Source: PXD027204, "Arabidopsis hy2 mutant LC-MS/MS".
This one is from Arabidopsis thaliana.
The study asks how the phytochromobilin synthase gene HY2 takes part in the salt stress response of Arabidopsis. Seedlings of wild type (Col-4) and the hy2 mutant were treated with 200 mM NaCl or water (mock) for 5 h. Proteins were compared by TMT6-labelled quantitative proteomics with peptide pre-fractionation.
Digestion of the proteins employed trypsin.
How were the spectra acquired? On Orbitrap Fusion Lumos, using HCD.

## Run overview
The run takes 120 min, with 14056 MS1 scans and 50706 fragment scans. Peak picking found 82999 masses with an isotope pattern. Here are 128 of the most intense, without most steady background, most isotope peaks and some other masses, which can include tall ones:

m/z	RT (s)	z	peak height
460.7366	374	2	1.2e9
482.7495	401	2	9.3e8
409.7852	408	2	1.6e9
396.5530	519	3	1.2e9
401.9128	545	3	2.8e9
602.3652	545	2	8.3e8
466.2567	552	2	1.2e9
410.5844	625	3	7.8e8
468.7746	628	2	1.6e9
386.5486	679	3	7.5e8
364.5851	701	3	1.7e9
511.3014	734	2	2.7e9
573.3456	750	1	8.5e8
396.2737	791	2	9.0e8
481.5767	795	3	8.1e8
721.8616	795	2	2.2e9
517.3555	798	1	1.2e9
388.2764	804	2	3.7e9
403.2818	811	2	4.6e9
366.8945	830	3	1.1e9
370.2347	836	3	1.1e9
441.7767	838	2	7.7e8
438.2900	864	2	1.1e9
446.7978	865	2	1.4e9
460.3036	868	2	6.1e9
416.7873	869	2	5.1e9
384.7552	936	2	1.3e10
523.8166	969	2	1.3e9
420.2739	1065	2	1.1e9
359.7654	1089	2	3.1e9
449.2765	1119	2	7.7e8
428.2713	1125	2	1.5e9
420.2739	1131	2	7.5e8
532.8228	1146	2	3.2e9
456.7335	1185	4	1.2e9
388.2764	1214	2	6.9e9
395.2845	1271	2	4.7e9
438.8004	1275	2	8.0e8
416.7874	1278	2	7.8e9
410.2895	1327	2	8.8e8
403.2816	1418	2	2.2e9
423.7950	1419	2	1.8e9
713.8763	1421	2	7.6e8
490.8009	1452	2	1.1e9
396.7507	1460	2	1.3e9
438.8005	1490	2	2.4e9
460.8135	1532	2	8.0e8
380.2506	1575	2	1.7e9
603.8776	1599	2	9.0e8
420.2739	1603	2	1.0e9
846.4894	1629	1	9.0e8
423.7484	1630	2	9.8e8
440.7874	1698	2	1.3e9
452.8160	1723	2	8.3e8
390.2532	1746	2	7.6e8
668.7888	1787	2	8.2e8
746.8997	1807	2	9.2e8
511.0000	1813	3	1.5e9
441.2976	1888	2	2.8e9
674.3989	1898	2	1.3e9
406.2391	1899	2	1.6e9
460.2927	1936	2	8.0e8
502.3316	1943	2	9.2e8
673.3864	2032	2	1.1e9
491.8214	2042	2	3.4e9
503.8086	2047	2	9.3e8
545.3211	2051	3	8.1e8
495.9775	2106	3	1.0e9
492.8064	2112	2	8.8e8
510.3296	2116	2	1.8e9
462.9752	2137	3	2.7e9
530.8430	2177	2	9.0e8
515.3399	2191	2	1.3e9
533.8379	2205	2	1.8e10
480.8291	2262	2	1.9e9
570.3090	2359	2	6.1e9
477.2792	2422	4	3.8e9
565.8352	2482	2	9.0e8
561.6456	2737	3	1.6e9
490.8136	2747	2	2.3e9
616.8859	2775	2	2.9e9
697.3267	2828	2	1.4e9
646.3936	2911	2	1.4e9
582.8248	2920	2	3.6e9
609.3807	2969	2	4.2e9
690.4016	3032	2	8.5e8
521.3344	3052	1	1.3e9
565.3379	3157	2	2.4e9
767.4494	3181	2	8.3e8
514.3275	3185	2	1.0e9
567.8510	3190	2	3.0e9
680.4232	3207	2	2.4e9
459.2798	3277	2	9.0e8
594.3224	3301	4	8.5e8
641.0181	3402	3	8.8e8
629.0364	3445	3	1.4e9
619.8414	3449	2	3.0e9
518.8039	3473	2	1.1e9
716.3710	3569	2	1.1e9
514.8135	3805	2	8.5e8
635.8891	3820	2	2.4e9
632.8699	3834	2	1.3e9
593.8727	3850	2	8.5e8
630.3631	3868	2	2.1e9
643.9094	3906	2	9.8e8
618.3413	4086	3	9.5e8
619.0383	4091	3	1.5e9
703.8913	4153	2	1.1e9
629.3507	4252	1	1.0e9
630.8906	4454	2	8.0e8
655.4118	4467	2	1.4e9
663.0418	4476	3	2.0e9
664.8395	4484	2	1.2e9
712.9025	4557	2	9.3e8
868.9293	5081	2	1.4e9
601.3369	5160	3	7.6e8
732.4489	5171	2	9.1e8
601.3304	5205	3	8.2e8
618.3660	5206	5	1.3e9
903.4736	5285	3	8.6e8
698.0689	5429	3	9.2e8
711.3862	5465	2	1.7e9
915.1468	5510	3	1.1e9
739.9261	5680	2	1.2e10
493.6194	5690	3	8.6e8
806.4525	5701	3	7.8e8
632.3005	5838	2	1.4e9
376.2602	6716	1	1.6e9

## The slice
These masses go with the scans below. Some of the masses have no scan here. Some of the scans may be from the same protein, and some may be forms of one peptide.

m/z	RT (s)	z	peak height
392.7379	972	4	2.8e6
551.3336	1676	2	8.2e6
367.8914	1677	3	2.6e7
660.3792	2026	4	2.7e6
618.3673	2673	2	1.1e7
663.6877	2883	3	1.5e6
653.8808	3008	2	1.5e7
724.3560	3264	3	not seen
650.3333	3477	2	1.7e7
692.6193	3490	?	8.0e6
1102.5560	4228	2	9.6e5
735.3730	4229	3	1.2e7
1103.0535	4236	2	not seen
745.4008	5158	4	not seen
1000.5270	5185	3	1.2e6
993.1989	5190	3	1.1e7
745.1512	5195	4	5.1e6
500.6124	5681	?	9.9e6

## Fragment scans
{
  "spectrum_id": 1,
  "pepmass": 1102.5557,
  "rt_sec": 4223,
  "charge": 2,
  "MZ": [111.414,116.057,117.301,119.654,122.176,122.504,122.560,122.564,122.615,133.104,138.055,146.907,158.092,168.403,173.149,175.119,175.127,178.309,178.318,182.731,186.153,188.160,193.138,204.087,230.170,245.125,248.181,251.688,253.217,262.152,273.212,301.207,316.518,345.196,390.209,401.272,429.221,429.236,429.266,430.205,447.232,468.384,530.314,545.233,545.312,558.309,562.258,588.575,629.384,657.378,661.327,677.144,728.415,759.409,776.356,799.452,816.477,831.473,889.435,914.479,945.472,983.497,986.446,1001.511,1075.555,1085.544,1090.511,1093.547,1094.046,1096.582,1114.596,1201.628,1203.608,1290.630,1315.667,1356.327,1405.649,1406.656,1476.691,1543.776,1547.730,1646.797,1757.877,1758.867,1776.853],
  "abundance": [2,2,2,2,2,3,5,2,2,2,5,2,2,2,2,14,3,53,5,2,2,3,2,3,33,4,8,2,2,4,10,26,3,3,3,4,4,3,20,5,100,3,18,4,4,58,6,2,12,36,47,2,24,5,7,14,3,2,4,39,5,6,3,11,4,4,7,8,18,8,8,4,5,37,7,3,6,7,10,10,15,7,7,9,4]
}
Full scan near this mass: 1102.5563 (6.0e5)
Peptide matches:
* [TMT6plex]-AQEVAADSLSNLDVDGQSR [secure, 99%]
Fragment assignments:
158.092	y1-NH3
175.119	y1
230.170	intact tag
245.125	y2-NH3
262.152	y2
273.212	a1
301.207	b1
390.209	y3
401.272	a2
429.221	y4-H2O
429.266	b2
430.205	y4-NH3
447.232	y4
530.314	a3
545.233	y5-NH3
558.309	b3
562.258	y5
629.384	a4
657.378	b4
661.327	y6
728.415	b5
776.356	y7
799.452	b6
889.435	y8
914.479	b7
983.497	b8-H2O
986.446	y9-NH3
1001.511	b8
1090.511	y10
1093.547	parent-H2O++
1094.046	parent-NH3++
1096.582	b9-H2O
1114.596	b9
1201.628	b10
1203.608	y11
1290.630	y12
1315.667	b11
1405.649	y13
1406.656	y13 M+1
1476.691	y14
1543.776	b13
1547.730	y15
1646.797	y16
1757.877	b15
1758.867	b15 M+1

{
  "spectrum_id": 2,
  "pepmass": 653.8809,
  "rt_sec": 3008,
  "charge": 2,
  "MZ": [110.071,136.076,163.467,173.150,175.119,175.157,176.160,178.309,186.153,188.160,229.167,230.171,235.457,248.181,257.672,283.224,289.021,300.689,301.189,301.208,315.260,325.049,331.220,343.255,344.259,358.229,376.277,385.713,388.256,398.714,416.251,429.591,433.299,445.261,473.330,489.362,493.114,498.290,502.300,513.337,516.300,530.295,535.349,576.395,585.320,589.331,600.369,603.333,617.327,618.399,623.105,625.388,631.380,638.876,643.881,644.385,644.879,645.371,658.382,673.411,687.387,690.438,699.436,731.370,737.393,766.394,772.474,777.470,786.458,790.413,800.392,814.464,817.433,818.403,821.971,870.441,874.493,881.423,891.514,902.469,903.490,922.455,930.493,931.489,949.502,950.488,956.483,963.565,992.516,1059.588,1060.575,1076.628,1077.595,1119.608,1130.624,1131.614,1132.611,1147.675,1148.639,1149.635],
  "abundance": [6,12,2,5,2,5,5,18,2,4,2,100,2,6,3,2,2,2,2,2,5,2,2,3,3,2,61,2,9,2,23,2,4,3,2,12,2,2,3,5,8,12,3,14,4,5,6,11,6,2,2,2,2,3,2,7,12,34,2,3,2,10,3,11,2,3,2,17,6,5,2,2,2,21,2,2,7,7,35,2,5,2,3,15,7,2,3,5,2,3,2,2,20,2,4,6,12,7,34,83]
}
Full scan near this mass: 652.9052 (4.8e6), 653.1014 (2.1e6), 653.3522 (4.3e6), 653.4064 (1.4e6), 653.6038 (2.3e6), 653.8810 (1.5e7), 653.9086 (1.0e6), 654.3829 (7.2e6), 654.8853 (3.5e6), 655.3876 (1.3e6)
Peptide matches:
* [TMT6plex]-WNSNSIK[TMT6plex] [secure, 99%]
Fragment assignments:
230.171	intact tag
376.277	y1
388.256	a1
416.251	b1
489.362	y2
502.300	a2
530.295	b2
576.395	y3
589.331	a3
617.327	b3
644.879	parent-H2O++
645.371	parent-NH3++
673.411	y4-NH3
690.438	y4
731.370	b4
777.470	y5
790.413	a5
800.392	b5-H2O
818.403	b5
874.493	y6-NH3
891.514	y6
903.490	a6
931.489	b6
Probable co-eluting peptide: [TMT6plex]-ASQSYDSAGQVK[TMT6plex]DDVSHK[TMT6plex], charge 4, m/z 653.10; its peaks: y2 513.337, b3 516.300, y3 600.369, b4 603.333, y4 699.436, b5 766.394, y5 814.464, b6 881.423

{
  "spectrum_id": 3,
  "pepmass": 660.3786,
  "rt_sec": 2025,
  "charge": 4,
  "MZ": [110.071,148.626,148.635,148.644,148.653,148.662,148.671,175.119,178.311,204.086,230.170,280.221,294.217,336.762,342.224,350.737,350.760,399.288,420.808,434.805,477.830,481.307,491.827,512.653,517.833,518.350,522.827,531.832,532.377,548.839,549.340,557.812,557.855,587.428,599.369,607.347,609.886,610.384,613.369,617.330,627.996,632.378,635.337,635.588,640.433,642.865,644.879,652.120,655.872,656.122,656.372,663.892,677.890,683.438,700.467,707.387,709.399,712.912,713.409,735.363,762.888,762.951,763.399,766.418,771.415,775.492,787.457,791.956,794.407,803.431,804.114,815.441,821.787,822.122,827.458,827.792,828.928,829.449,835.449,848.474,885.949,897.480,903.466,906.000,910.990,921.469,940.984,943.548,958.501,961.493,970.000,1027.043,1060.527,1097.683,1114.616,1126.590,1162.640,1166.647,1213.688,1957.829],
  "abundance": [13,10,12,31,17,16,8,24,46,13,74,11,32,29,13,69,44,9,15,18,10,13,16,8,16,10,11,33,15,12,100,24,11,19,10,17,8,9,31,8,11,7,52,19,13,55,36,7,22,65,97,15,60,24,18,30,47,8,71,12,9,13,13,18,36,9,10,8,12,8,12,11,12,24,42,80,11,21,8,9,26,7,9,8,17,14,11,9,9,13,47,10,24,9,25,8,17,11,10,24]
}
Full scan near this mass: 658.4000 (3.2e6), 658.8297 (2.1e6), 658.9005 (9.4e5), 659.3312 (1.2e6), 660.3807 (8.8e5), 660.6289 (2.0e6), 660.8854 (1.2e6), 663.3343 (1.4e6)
Peptide matches:
* [TMT6plex]-K[TMT6plex]LPANDQEAVGNNEPAK[TMT6plex]R [secure, 99%]
Fragment assignments:
175.119	y1
230.170	intact tag
294.217	b1++
342.224	y4-NH3++
350.737	y4++
350.760	b2++
399.288	b3++
434.805	b4++
491.827	b5++
532.377	y2
549.340	b6++
557.812	y8++
587.428	b1
607.347	y9++
613.369	b7++
642.865	y10++
655.872	parent-H2O++++
656.122	parent-NH3++++
656.372	parent-NH3++++ M+1
677.890	b8++
683.438	y4-NH3
700.467	y4
707.387	y11++
713.409	b9++
771.415	y12++
828.928	y13++
848.474	b12++
885.949	y14++
921.469	y15++
943.548	y6
1114.616	y8
1213.688	y9
Probable co-eluting peptide: [TMT6plex]-GC[Carbamidomethyl]VASVAAK[TMT6plex], charge 2, m/z 660.89; its peaks: y3 518.350, b4 617.330, y6 775.492, b6 803.431

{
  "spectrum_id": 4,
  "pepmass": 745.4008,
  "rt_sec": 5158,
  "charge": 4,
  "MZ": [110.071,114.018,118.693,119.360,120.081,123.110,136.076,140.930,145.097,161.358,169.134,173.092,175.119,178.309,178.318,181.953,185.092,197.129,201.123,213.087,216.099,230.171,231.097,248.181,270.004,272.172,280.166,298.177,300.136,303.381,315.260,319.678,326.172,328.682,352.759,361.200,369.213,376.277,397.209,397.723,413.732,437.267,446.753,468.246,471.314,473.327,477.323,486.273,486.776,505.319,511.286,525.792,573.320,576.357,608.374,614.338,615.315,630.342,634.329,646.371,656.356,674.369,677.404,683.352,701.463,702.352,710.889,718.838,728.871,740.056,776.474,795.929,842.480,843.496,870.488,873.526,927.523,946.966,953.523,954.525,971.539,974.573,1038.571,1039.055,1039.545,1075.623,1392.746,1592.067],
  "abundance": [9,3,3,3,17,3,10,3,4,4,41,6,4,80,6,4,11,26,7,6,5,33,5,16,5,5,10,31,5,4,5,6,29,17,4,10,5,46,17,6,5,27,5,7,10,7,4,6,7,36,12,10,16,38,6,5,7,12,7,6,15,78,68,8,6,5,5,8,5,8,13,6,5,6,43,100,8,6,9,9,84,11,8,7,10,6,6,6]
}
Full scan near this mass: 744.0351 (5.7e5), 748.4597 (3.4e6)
Peptide matches:
* [TMT6plex]-NQTTPVTPVEAAFSTETTPVTAEK[TMT6plex] with an M+1 precursor [secure, 99%]
Fragment assignments:
120.081	immonium F
145.097	internal TA-CO
169.134	internal PV-CO
173.092	internal TA
197.129	internal PV
201.123	internal VT
213.087	internal TE-H2O
230.171	intact tag
231.097	internal TE
280.166	y3-NH3++
298.177	internal TPV
326.172	internal PVE
369.213	internal PVTA
376.277	y1
397.209	internal PVEA
437.267	y6++
468.246	internal PVEAA
505.319	y2
573.320	b3
576.357	y3
615.315	internal PVEAAF
646.371	a4
656.356	b4-H2O
674.369	b4
677.404	y4
776.474	y5
870.488	b6
873.526	y6
953.523	b7-H2O
954.525	b7-H2O M+1
971.539	b7
974.573	y7
1075.623	y8
1392.746	y11

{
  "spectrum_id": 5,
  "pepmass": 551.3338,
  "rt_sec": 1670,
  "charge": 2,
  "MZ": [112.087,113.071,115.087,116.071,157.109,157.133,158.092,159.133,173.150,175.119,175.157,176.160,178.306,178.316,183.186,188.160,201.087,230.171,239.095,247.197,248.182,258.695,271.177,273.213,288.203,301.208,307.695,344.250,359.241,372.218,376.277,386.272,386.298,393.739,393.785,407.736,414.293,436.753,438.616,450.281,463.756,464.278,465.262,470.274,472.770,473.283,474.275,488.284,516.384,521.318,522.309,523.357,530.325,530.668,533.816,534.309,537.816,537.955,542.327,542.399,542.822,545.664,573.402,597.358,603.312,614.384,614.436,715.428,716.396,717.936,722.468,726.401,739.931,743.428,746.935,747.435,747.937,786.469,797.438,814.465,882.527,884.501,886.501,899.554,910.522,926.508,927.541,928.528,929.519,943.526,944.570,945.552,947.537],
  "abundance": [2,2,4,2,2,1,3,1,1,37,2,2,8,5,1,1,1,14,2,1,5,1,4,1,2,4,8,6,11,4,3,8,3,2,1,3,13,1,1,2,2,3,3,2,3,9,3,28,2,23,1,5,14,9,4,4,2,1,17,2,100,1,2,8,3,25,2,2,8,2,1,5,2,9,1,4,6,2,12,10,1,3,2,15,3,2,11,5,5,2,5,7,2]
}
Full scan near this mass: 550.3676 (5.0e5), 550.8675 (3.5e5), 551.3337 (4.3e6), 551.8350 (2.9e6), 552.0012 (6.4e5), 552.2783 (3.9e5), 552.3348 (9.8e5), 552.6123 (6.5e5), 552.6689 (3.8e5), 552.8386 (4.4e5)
Peptide matches:
* [TMT6plex]-RLDEALR [probable, 95%]
Fragment assignments:
112.087	immonium R-NH3
157.109	y1-H2O
158.092	y1-NH3
175.119	y1
201.087	internal EA
230.171	intact tag
271.177	y2-NH3
288.203	y2
359.241	y3
372.218	b4++
386.272	b1
407.736	b5++
464.278	b6++
470.274	y4-H2O
488.284	y4
542.327	parent-H2O++
542.822	parent-NH3++
597.358	b3-NH3
603.312	y5
614.384	b3
715.428	a4
716.396	y6
726.401	b4-NH3
743.428	b4
786.469	a5
797.438	b5-NH3
814.465	b5
899.554	a6
910.522	b6-NH3
927.541	b6

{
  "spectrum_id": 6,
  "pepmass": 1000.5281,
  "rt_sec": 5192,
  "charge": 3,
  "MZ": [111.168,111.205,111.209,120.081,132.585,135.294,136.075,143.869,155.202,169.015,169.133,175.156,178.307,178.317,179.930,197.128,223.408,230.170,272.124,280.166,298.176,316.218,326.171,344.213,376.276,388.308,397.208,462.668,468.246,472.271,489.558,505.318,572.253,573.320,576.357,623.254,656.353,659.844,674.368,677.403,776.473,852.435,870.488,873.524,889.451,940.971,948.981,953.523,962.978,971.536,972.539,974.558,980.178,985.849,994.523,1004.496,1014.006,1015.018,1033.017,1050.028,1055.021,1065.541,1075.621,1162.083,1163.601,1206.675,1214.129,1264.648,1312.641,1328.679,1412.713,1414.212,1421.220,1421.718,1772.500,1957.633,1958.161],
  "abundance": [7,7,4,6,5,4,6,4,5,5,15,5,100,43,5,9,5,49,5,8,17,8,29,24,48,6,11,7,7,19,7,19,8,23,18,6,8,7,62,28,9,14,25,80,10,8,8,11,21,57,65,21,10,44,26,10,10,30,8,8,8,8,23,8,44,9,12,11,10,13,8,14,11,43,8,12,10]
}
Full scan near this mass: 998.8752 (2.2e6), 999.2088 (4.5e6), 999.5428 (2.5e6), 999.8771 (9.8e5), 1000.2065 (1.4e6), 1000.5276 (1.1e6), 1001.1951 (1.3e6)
Peptide matches:
* [TMT6plex]-NQTTPVTPVEAAFSTETTPVTAEK[TMT6plex], carrying a sodium ion in place of a proton (+21.982 Da) at an undetermined site [probable, 90%]
Fragment assignments:
120.081	immonium F
169.133	internal PV-CO
197.128	internal PV
230.170	intact tag
272.124	internal EAA
280.166	y3-NH3++
298.176	internal TPV
316.218	a1
326.171	internal PVE
344.213	b1
376.276	y1
397.208	internal PVEA
468.246	internal PVEAA
472.271	b2
505.318	y2
573.320	b3
576.357	y3
656.353	b4-H2O
674.368	b4
677.403	y4
776.473	y5
852.435	y14++
870.488	b6
873.524	y6
953.523	b7-H2O
971.536	b7
972.539	b7 M+1
994.523	parent-H2O+++
1015.018	y17++
1065.541	y18++
1075.621	y8
1163.601	y20++
1214.129	y21++
1264.648	y22++
1328.679	y23++

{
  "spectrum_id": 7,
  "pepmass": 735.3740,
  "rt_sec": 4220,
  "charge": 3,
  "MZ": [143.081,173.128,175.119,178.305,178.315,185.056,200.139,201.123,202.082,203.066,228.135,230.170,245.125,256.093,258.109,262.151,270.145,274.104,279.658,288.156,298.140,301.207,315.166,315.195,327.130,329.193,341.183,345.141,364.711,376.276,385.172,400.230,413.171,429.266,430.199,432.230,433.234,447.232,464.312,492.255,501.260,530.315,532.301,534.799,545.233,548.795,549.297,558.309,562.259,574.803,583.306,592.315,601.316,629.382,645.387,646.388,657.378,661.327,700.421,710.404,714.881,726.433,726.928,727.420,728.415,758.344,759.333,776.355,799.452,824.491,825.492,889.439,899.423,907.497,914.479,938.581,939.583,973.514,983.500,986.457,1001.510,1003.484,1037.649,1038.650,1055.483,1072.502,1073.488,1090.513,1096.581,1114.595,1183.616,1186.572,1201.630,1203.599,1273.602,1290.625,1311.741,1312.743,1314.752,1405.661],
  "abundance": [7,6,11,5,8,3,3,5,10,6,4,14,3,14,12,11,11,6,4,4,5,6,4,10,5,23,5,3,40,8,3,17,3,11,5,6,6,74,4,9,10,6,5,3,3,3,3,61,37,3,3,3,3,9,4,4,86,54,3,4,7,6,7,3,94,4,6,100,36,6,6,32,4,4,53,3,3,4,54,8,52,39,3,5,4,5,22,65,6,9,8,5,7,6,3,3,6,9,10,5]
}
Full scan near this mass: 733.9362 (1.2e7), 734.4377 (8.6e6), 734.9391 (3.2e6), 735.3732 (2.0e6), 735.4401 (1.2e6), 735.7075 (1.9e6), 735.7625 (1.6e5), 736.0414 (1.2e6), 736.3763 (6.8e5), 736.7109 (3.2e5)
The same neutral mass as scan 1, in a different charge state and at about the same time. Recurring here: scan 1's y5, y6, y7, y8, y10, y11, y12 and y13.
Peptide matches:
* [TMT6plex]-AQEVAADSLSNLDVDGQSR [secure, 99%]
Fragment assignments:
143.081	internal AA
173.128	internal SL-CO
175.119	y1
185.056	internal DS-H2O
200.139	internal NL-CO
201.123	internal SL
202.082	internal SN
203.066	internal DS
228.135	internal NL
230.170	intact tag
245.125	y2-NH3
256.093	internal ADS-H2O
258.109	internal QE
262.151	y2
270.145	internal SLS-H2O
274.104	internal ADS
288.156	internal SLS
301.207	b1
315.166	internal LSN
345.141	internal AADS
429.266	b2
447.232	y4
530.315	a3
545.233	y5-NH3
558.309	b3
562.259	y5
629.382	a4
657.378	b4
661.327	y6
700.421	a5
710.404	b5-H2O
728.415	b5
758.344	y7-H2O
759.333	y7-NH3
776.355	y7
799.452	b6
889.439	y8
914.479	b7
973.514	a8
983.500	b8-H2O
986.457	y9-NH3
1001.510	b8
1003.484	y9
1072.502	y10-H2O
1073.488	y10-NH3
1090.513	y10
1096.581	b9-H2O
1114.595	b9
1183.616	b10-H2O
1186.572	y11-NH3
1201.630	b10
1203.599	y11
1273.602	y12-NH3
1290.625	y12
1405.661	y13

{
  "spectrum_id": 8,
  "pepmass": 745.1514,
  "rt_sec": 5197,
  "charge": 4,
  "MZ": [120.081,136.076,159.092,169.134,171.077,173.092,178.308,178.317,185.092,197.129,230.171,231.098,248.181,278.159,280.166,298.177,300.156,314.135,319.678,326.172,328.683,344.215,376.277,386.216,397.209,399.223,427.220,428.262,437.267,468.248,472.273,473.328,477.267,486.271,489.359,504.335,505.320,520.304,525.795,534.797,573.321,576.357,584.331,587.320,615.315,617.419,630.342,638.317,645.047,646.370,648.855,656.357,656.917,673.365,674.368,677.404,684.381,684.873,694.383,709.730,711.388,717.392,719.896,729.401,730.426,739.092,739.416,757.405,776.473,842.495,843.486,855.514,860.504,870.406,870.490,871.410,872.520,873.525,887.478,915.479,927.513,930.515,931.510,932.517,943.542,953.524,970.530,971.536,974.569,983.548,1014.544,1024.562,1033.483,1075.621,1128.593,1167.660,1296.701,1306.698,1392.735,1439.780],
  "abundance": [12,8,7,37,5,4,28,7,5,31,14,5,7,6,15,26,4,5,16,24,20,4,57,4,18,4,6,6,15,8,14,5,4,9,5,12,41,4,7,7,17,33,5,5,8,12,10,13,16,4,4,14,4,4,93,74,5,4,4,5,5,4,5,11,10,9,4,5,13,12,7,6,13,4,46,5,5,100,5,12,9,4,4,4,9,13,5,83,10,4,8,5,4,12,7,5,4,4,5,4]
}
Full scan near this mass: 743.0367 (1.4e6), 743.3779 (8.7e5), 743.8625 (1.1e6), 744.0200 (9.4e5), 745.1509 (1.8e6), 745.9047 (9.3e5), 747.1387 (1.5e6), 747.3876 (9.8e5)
Against scan 6, the neutral mass is about 21.99 Da lighter. Shared peaks include that scan's b7, y1, y2, y3, y4, y5, y6 and y8.
Peptide matches:
* [TMT6plex]-NQTTPVTPVEAAFSTETTPVTAEK[TMT6plex] [secure, 99%]
Fragment assignments:
120.081	immonium F
169.134	internal PV-CO
173.092	internal TA
197.129	internal PV
230.171	intact tag
231.098	internal TE
280.166	y3-NH3++
298.177	internal TPV
300.156	internal TTP
326.172	internal PVE
344.215	b1
376.277	y1
397.209	internal PVEA
399.223	internal TTPV
427.220	internal TPVE
428.262	y6-H2O++
437.267	y6++
468.248	internal PVEAA
472.273	b2
505.320	y2
573.321	b3
576.357	y3
615.315	internal PVEAAF
646.370	a4
656.357	b4-H2O
674.368	b4
677.404	y4
776.473	y5
842.495	a6
855.514	y6-H2O
870.490	b6
873.525	y6
943.542	a7
953.524	b7-H2O
971.536	b7
974.569	y7
1075.621	y8
1167.660	b9
1296.701	b10
1392.735	y11

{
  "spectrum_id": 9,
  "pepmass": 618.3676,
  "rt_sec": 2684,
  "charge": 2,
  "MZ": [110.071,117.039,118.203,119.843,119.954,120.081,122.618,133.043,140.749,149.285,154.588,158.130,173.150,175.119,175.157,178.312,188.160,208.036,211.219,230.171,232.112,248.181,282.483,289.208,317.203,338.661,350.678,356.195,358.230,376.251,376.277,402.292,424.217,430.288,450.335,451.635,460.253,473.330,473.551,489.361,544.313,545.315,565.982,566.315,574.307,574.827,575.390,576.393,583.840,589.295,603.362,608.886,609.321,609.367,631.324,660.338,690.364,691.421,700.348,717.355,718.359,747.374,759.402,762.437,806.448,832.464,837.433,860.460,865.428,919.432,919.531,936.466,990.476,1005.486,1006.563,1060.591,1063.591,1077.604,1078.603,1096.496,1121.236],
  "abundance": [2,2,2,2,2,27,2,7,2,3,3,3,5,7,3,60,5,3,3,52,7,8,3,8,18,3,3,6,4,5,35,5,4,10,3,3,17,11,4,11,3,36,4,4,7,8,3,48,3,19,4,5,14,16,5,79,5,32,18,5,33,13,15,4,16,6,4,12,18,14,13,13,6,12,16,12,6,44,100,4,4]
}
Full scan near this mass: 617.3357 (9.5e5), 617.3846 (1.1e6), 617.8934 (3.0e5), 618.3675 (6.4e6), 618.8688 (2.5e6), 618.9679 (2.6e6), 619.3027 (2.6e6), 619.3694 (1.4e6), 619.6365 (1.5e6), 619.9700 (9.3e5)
Peptide matches:
* [TMT6plex]-SIDDSLK[TMT6plex] [favoured, 65%]
* [TMT6plex]-SLDDSIK[TMT6plex] [outside chance, 35%]
I/L variants: identical fragment masses.
Fragment assignments (best match):
230.171	intact tag
289.208	a1
317.203	b1
376.277	y1
402.292	a2
430.288	b2
489.361	y2
545.315	b3
576.393	y3
609.367	parent-H2O++
660.338	b4
691.421	y4
747.374	b5
806.448	y5
832.464	a6
860.460	b6
919.531	y6

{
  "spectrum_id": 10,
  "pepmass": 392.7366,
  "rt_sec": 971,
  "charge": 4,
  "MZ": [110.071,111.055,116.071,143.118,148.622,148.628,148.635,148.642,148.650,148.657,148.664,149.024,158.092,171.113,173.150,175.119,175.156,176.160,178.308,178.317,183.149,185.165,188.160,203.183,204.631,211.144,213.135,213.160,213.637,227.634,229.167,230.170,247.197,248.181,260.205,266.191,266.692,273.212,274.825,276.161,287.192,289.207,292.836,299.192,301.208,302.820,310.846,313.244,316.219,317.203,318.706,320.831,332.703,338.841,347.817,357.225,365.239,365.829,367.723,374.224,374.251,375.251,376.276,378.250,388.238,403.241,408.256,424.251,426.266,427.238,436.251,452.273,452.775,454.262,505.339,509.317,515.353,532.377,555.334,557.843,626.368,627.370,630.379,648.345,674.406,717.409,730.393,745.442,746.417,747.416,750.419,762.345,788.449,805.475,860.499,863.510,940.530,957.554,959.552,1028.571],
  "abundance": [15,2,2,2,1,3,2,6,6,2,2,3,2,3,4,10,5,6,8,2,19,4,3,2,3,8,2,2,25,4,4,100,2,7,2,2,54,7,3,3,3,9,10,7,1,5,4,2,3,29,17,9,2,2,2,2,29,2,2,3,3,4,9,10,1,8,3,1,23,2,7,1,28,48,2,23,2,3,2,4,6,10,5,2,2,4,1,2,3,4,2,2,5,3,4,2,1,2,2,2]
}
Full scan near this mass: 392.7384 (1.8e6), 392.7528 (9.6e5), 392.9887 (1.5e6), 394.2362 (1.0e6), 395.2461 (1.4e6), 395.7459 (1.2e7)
Peptide matches:
* [TMT6plex]-SHPLVASDK[TMT6plex]R [probable, 90%]
Fragment assignments:
110.071	immonium H
143.118	internal VA-CO
158.092	y1-NH3
171.113	internal VA
175.119	y1
183.149	internal PL-CO
185.165	internal LV-CO
211.144	internal PL
213.160	internal LV
227.634	b2++
230.170	intact tag
266.692	y2++
276.161	b3++
289.207	a1
317.203	b1
332.703	b4++
367.723	y4++
388.238	parent-H2O++++
403.241	y5++
426.266	a2
436.251	b2-H2O
452.775	y6++
454.262	b2
509.317	y7++
515.353	y2-NH3
532.377	y2
557.843	y8++
626.368	y9++
630.379	y3-NH3
717.409	y4-NH3
788.449	y5-NH3
805.475	y5

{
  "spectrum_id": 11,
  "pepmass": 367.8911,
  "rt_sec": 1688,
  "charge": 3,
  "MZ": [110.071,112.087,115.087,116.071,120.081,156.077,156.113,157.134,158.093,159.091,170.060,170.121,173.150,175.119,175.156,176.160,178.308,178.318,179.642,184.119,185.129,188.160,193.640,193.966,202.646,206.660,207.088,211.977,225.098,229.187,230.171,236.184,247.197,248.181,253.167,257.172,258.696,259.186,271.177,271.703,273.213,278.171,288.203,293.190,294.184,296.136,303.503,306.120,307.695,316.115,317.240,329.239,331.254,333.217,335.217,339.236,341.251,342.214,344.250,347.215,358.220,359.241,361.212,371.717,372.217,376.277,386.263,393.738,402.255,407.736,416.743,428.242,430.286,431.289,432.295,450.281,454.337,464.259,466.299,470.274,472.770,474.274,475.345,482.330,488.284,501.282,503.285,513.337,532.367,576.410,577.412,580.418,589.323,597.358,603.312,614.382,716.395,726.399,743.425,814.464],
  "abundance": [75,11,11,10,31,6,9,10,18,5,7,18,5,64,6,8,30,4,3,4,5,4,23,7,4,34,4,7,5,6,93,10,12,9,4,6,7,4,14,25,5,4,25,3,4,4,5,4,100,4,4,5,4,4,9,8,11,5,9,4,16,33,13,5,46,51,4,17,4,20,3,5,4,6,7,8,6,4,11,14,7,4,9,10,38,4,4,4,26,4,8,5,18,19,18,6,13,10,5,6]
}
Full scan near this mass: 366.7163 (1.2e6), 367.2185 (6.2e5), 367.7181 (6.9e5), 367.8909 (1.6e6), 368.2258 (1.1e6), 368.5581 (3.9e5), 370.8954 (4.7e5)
Same neutral mass as scan 5, in a different charge state and at about the same time. Recurring here: scan 5's b5, b5++, y1, y2, y3, y4, y5 and y6.
Peptide matches:
* [TMT6plex]-RLDEALR [secure, 99%]
Fragment assignments:
112.087	immonium R-NH3
158.093	y1-NH3
175.119	y1
193.640	b1++
230.171	intact tag
271.177	y2-NH3
288.203	y2
307.695	b3++
316.115	internal DEA
342.214	y3-NH3
359.241	y3
372.217	b4++
407.736	b5++
470.274	y4-H2O
482.330	b2-NH3
488.284	y4
597.358	b3-NH3
603.312	y5
614.382	b3
716.395	y6
726.399	b4-NH3
743.425	b4
814.464	b5

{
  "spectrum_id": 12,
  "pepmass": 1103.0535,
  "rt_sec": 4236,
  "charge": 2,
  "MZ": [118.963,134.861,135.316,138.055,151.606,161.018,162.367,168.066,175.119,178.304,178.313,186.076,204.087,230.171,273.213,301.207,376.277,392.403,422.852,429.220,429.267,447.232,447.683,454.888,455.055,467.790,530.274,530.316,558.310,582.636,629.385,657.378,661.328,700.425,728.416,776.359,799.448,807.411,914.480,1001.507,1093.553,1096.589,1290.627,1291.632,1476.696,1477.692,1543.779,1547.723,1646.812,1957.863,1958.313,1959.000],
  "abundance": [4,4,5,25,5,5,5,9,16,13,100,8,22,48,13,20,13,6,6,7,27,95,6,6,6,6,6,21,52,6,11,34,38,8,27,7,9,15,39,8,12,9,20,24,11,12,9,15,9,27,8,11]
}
Peptide matches:
* [TMT6plex]-AQEVAADSLSNLDVDGQSR with an M+1 precursor [secure, 99%]
Fragment assignments:
175.119	y1
230.171	intact tag
273.213	a1
301.207	b1
429.220	y4-H2O
429.267	b2
447.232	y4
530.316	a3
558.310	b3
629.385	a4
657.378	b4
661.328	y6
700.425	a5
728.416	b5
776.359	y7
799.448	b6
914.480	b7
1001.507	b8
1093.553	parent-H2O++
1096.589	b9-H2O
1290.627	y12
1291.632	y12 M+1
1476.696	y14
1477.692	y14 M+1
1543.779	b13
1547.723	y15
1646.812	y16

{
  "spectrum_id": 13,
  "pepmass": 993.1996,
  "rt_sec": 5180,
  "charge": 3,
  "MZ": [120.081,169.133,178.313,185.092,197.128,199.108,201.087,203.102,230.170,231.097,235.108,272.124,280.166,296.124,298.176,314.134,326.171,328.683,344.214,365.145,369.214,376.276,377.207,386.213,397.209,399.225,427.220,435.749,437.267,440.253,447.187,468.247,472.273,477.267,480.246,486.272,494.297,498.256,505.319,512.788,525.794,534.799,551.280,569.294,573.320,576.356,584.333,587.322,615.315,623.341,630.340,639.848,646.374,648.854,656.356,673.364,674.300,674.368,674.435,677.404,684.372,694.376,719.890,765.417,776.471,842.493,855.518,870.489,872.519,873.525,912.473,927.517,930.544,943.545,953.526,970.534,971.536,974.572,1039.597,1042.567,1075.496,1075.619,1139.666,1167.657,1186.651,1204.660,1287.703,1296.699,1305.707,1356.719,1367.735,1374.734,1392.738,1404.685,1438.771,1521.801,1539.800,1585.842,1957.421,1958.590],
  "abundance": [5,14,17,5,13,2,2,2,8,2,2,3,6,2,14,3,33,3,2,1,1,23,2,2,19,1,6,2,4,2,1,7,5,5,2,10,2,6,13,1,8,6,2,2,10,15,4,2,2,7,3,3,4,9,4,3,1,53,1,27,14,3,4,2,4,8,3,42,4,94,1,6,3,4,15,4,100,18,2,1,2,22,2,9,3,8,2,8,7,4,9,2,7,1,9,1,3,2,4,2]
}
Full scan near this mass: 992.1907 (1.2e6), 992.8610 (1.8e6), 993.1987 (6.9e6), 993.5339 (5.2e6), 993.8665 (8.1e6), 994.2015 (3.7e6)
Same neutral mass as scan 8, at another charge and at about the same time. Recurring here: scan 8's y3, y4, y5, y6, y6++, y7, y8 and y11.
Peptide matches:
* [TMT6plex]-NQTTPVTPVEAAFSTETTPVTAEK[TMT6plex] [secure, 99%]
Fragment assignments:
120.081	immonium F
169.133	internal PV-CO
185.092	internal TT-H2O
197.128	internal PV
199.108	internal TP
201.087	internal EA
203.102	internal TT
230.170	intact tag
231.097	internal TE
235.108	internal FS
272.124	internal EAA
280.166	y3-NH3++
298.176	internal TPV
326.171	internal PVE
344.214	b1
369.214	internal PVTA
376.276	y1
397.209	internal PVEA
399.225	internal TTPV
427.220	internal TPVE
437.267	y6++
468.247	internal PVEAA
472.273	b2
494.297	internal PVTPV
498.256	internal PVTAE
505.319	y2
573.320	b3
576.356	y3
615.315	internal PVEAAF
623.341	internal PVTPVE
646.374	a4
656.356	b4-H2O
674.368	b4
677.404	y4
776.471	y5
842.493	a6
855.518	y6-H2O
870.489	b6
873.525	y6
943.545	a7
953.526	b7-H2O
971.536	b7
974.572	y7
1075.619	y8
1139.666	a9
1167.657	b9
1186.651	y9-H2O
1204.660	y9
1287.703	y10-H2O
1296.699	b10
1305.707	y10
1367.735	b11
1374.734	y11-H2O
1392.738	y11
1438.771	b12
1521.801	y12-H2O
1539.800	y12
1585.842	b13

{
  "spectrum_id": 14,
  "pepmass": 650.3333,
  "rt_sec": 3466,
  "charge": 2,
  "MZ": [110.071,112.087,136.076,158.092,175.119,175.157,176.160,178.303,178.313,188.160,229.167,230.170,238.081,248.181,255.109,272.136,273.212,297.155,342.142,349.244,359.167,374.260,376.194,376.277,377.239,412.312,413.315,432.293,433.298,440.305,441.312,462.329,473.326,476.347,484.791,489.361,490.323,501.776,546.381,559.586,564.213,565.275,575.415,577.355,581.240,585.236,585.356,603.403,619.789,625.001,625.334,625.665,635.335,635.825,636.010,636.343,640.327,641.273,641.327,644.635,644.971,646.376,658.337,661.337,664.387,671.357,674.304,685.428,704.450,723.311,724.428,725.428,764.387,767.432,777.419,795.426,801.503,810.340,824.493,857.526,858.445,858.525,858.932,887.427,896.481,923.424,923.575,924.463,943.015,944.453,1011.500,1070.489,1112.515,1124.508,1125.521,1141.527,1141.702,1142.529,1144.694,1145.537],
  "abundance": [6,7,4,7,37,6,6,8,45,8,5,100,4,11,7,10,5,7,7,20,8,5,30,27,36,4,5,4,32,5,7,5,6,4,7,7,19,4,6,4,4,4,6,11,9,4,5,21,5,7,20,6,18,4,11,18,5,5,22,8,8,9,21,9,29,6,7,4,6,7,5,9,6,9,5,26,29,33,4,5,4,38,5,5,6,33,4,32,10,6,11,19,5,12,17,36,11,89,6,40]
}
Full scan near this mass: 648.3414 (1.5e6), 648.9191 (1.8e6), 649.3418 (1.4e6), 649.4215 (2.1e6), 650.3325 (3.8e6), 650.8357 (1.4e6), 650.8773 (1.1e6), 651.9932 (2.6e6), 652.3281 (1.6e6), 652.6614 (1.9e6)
Peptide matches:
* [TMT6plex]-FLSSMESNR [secure, 99%]
Fragment assignments:
112.087	immonium R-NH3
158.092	y1-NH3
175.119	y1
230.170	intact tag
272.136	y2-NH3
349.244	a1
359.167	y3-NH3
376.194	y3
377.239	b1
462.329	a2
490.323	b2
577.355	b3
641.327	parent-H2O++
646.376	b4-H2O
664.387	b4
723.311	y6
767.432	a5
777.419	b5-H2O
795.426	b5
810.340	y7
896.481	a6
923.424	y8
924.463	b6
1011.500	b7

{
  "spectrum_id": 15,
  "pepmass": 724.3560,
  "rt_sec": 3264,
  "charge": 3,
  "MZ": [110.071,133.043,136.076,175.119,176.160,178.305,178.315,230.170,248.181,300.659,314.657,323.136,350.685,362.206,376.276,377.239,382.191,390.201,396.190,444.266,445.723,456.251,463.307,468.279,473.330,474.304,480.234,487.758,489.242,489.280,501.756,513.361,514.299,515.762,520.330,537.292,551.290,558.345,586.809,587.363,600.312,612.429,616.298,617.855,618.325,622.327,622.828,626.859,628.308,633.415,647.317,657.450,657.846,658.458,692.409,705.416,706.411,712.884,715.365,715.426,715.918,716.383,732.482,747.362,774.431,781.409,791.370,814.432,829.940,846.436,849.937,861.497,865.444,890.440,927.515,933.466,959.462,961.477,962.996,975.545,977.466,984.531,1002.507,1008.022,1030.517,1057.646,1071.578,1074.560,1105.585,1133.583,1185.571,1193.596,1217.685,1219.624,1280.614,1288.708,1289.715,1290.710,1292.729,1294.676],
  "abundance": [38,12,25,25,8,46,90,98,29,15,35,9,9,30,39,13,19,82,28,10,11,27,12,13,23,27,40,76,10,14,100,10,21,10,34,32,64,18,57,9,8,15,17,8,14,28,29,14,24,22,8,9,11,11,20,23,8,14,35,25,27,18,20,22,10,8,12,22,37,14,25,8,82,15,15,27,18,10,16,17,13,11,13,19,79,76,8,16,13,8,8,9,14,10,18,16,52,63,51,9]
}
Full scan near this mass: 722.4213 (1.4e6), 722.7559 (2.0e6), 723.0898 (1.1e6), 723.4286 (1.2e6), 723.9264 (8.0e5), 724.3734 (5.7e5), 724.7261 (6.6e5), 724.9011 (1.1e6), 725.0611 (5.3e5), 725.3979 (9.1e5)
Peptide matches:
* [TMT6plex]-THC[Carbamidomethyl]YVSYPSVEEAAATR with an M+1 precursor [secure, 99%]
Fragment assignments:
110.071	immonium H
133.043	immonium C(cam)
136.076	immonium Y
175.119	y1
230.170	intact tag
300.659	y6-H2O++
314.657	b3++
396.190	b4++
445.723	b5++
468.279	b2
480.234	b6-H2O++
489.242	b6++
489.280	y5
515.762	y10++
600.312	a3
618.325	y6
628.308	b3
747.362	y7
791.370	b4
846.436	y8
890.440	b5
933.466	y9
959.462	b6-H2O
977.466	b6
1030.517	y10
1280.614	y12

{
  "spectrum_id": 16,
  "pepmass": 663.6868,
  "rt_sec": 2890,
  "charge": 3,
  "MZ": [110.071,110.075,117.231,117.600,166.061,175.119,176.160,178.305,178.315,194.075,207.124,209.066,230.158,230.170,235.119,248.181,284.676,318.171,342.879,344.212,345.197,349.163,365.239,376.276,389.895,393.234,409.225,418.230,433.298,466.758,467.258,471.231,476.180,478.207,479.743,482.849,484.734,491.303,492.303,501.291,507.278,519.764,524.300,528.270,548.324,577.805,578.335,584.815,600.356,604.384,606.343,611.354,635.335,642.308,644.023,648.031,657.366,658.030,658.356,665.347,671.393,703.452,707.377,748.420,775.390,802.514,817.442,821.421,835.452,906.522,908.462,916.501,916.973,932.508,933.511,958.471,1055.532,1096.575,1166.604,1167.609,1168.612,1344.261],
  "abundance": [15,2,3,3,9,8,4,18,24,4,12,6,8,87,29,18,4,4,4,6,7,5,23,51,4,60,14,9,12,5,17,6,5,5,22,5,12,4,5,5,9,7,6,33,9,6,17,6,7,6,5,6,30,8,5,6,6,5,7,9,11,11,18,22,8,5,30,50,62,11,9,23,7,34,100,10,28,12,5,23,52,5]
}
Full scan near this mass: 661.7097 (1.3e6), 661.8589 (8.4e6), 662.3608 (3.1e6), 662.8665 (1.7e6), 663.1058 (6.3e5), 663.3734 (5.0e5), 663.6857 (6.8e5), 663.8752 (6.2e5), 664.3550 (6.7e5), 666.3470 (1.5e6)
Peptide matches:
* [TMT6plex]-NYQISVPHNESDK[TMT6plex] [secure, 99%]
Fragment assignments:
110.071	immonium H
230.170	intact tag
344.212	b1
349.163	internal PHN
376.276	y1
471.231	y6-NH3++
478.207	internal PHNE
479.743	y6++
491.303	y2
507.278	b2
528.270	y7++
577.805	y8++
578.335	y3
584.815	b8++
635.335	b3
707.377	y4
748.420	b4
817.442	b5-H2O
821.421	y5
835.452	b5
916.501	b6-H2O
958.471	y6
1055.532	y7

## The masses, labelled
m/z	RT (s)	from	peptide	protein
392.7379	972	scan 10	[TMT6plex]-SHPLVASDK[TMT6plex]R	SAP domain-containing protein (A0A178V0X9)
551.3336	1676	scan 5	[TMT6plex]-RLDEALR	SAP domain-containing protein (A0A178V0X9)
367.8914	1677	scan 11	[TMT6plex]-RLDEALR	SAP domain-containing protein (A0A178V0X9)
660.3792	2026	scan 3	[TMT6plex]-K[TMT6plex]LPANDQEAVGNNEPAK[TMT6plex]R	SAP domain-containing protein (A0A178V0X9)
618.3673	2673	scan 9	[TMT6plex]-SIDDSLK[TMT6plex] (I or L uncertain)	CRWN1 (or a close relative)
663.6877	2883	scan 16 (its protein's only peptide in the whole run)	[TMT6plex]-NYQISVPHNESDK[TMT6plex]	BRIX1-1 (or a close relative) (rests on one peptide)
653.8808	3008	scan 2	[TMT6plex]-WNSNSIK[TMT6plex]	SAP domain-containing protein (A0A178V0X9)
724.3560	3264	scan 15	[TMT6plex]-THC[Carbamidomethyl]YVSYPSVEEAAATR with an M+1 precursor	SAP domain-containing protein (A0A178V0X9)
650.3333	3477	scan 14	[TMT6plex]-FLSSMESNR	CRWN1
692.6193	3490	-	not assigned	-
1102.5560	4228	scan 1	[TMT6plex]-AQEVAADSLSNLDVDGQSR	CRWN1
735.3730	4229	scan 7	[TMT6plex]-AQEVAADSLSNLDVDGQSR	CRWN1
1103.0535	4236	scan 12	[TMT6plex]-AQEVAADSLSNLDVDGQSR with an M+1 precursor	CRWN1
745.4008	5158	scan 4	[TMT6plex]-NQTTPVTPVEAAFSTETTPVTAEK[TMT6plex] with an M+1 precursor	SAP domain-containing protein (A0A178V0X9)
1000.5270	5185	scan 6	[TMT6plex]-NQTTPVTPVEAAFSTETTPVTAEK[TMT6plex] plus a sodium ion in place of a proton (+21.982 Da), site not determined	SAP domain-containing protein (A0A178V0X9)
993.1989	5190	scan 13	[TMT6plex]-NQTTPVTPVEAAFSTETTPVTAEK[TMT6plex]	SAP domain-containing protein (A0A178V0X9)
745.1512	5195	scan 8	[TMT6plex]-NQTTPVTPVEAAFSTETTPVTAEK[TMT6plex]	SAP domain-containing protein (A0A178V0X9)
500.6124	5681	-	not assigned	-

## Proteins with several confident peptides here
- Scans 1, 7, 9, 12 and 14: 3 peptides of Protein CROWDED NUCLEI 1 (CRWN1, F4HRT5). These scans cover residues 366-372, 721-729 and 876-894 of its 1132 residues. 1 of the peptides could also come from a close relative.
- Scans 2, 3, 4, 5, 6, 8, 10, 11, 13 and 15: 6 peptides of SAP domain-containing protein (AXX17_At4g45060, A0A178V0X9). These scans cover residues 43-49, 84-107, 370-397, 400-406 and 493-509 of its 635 residues.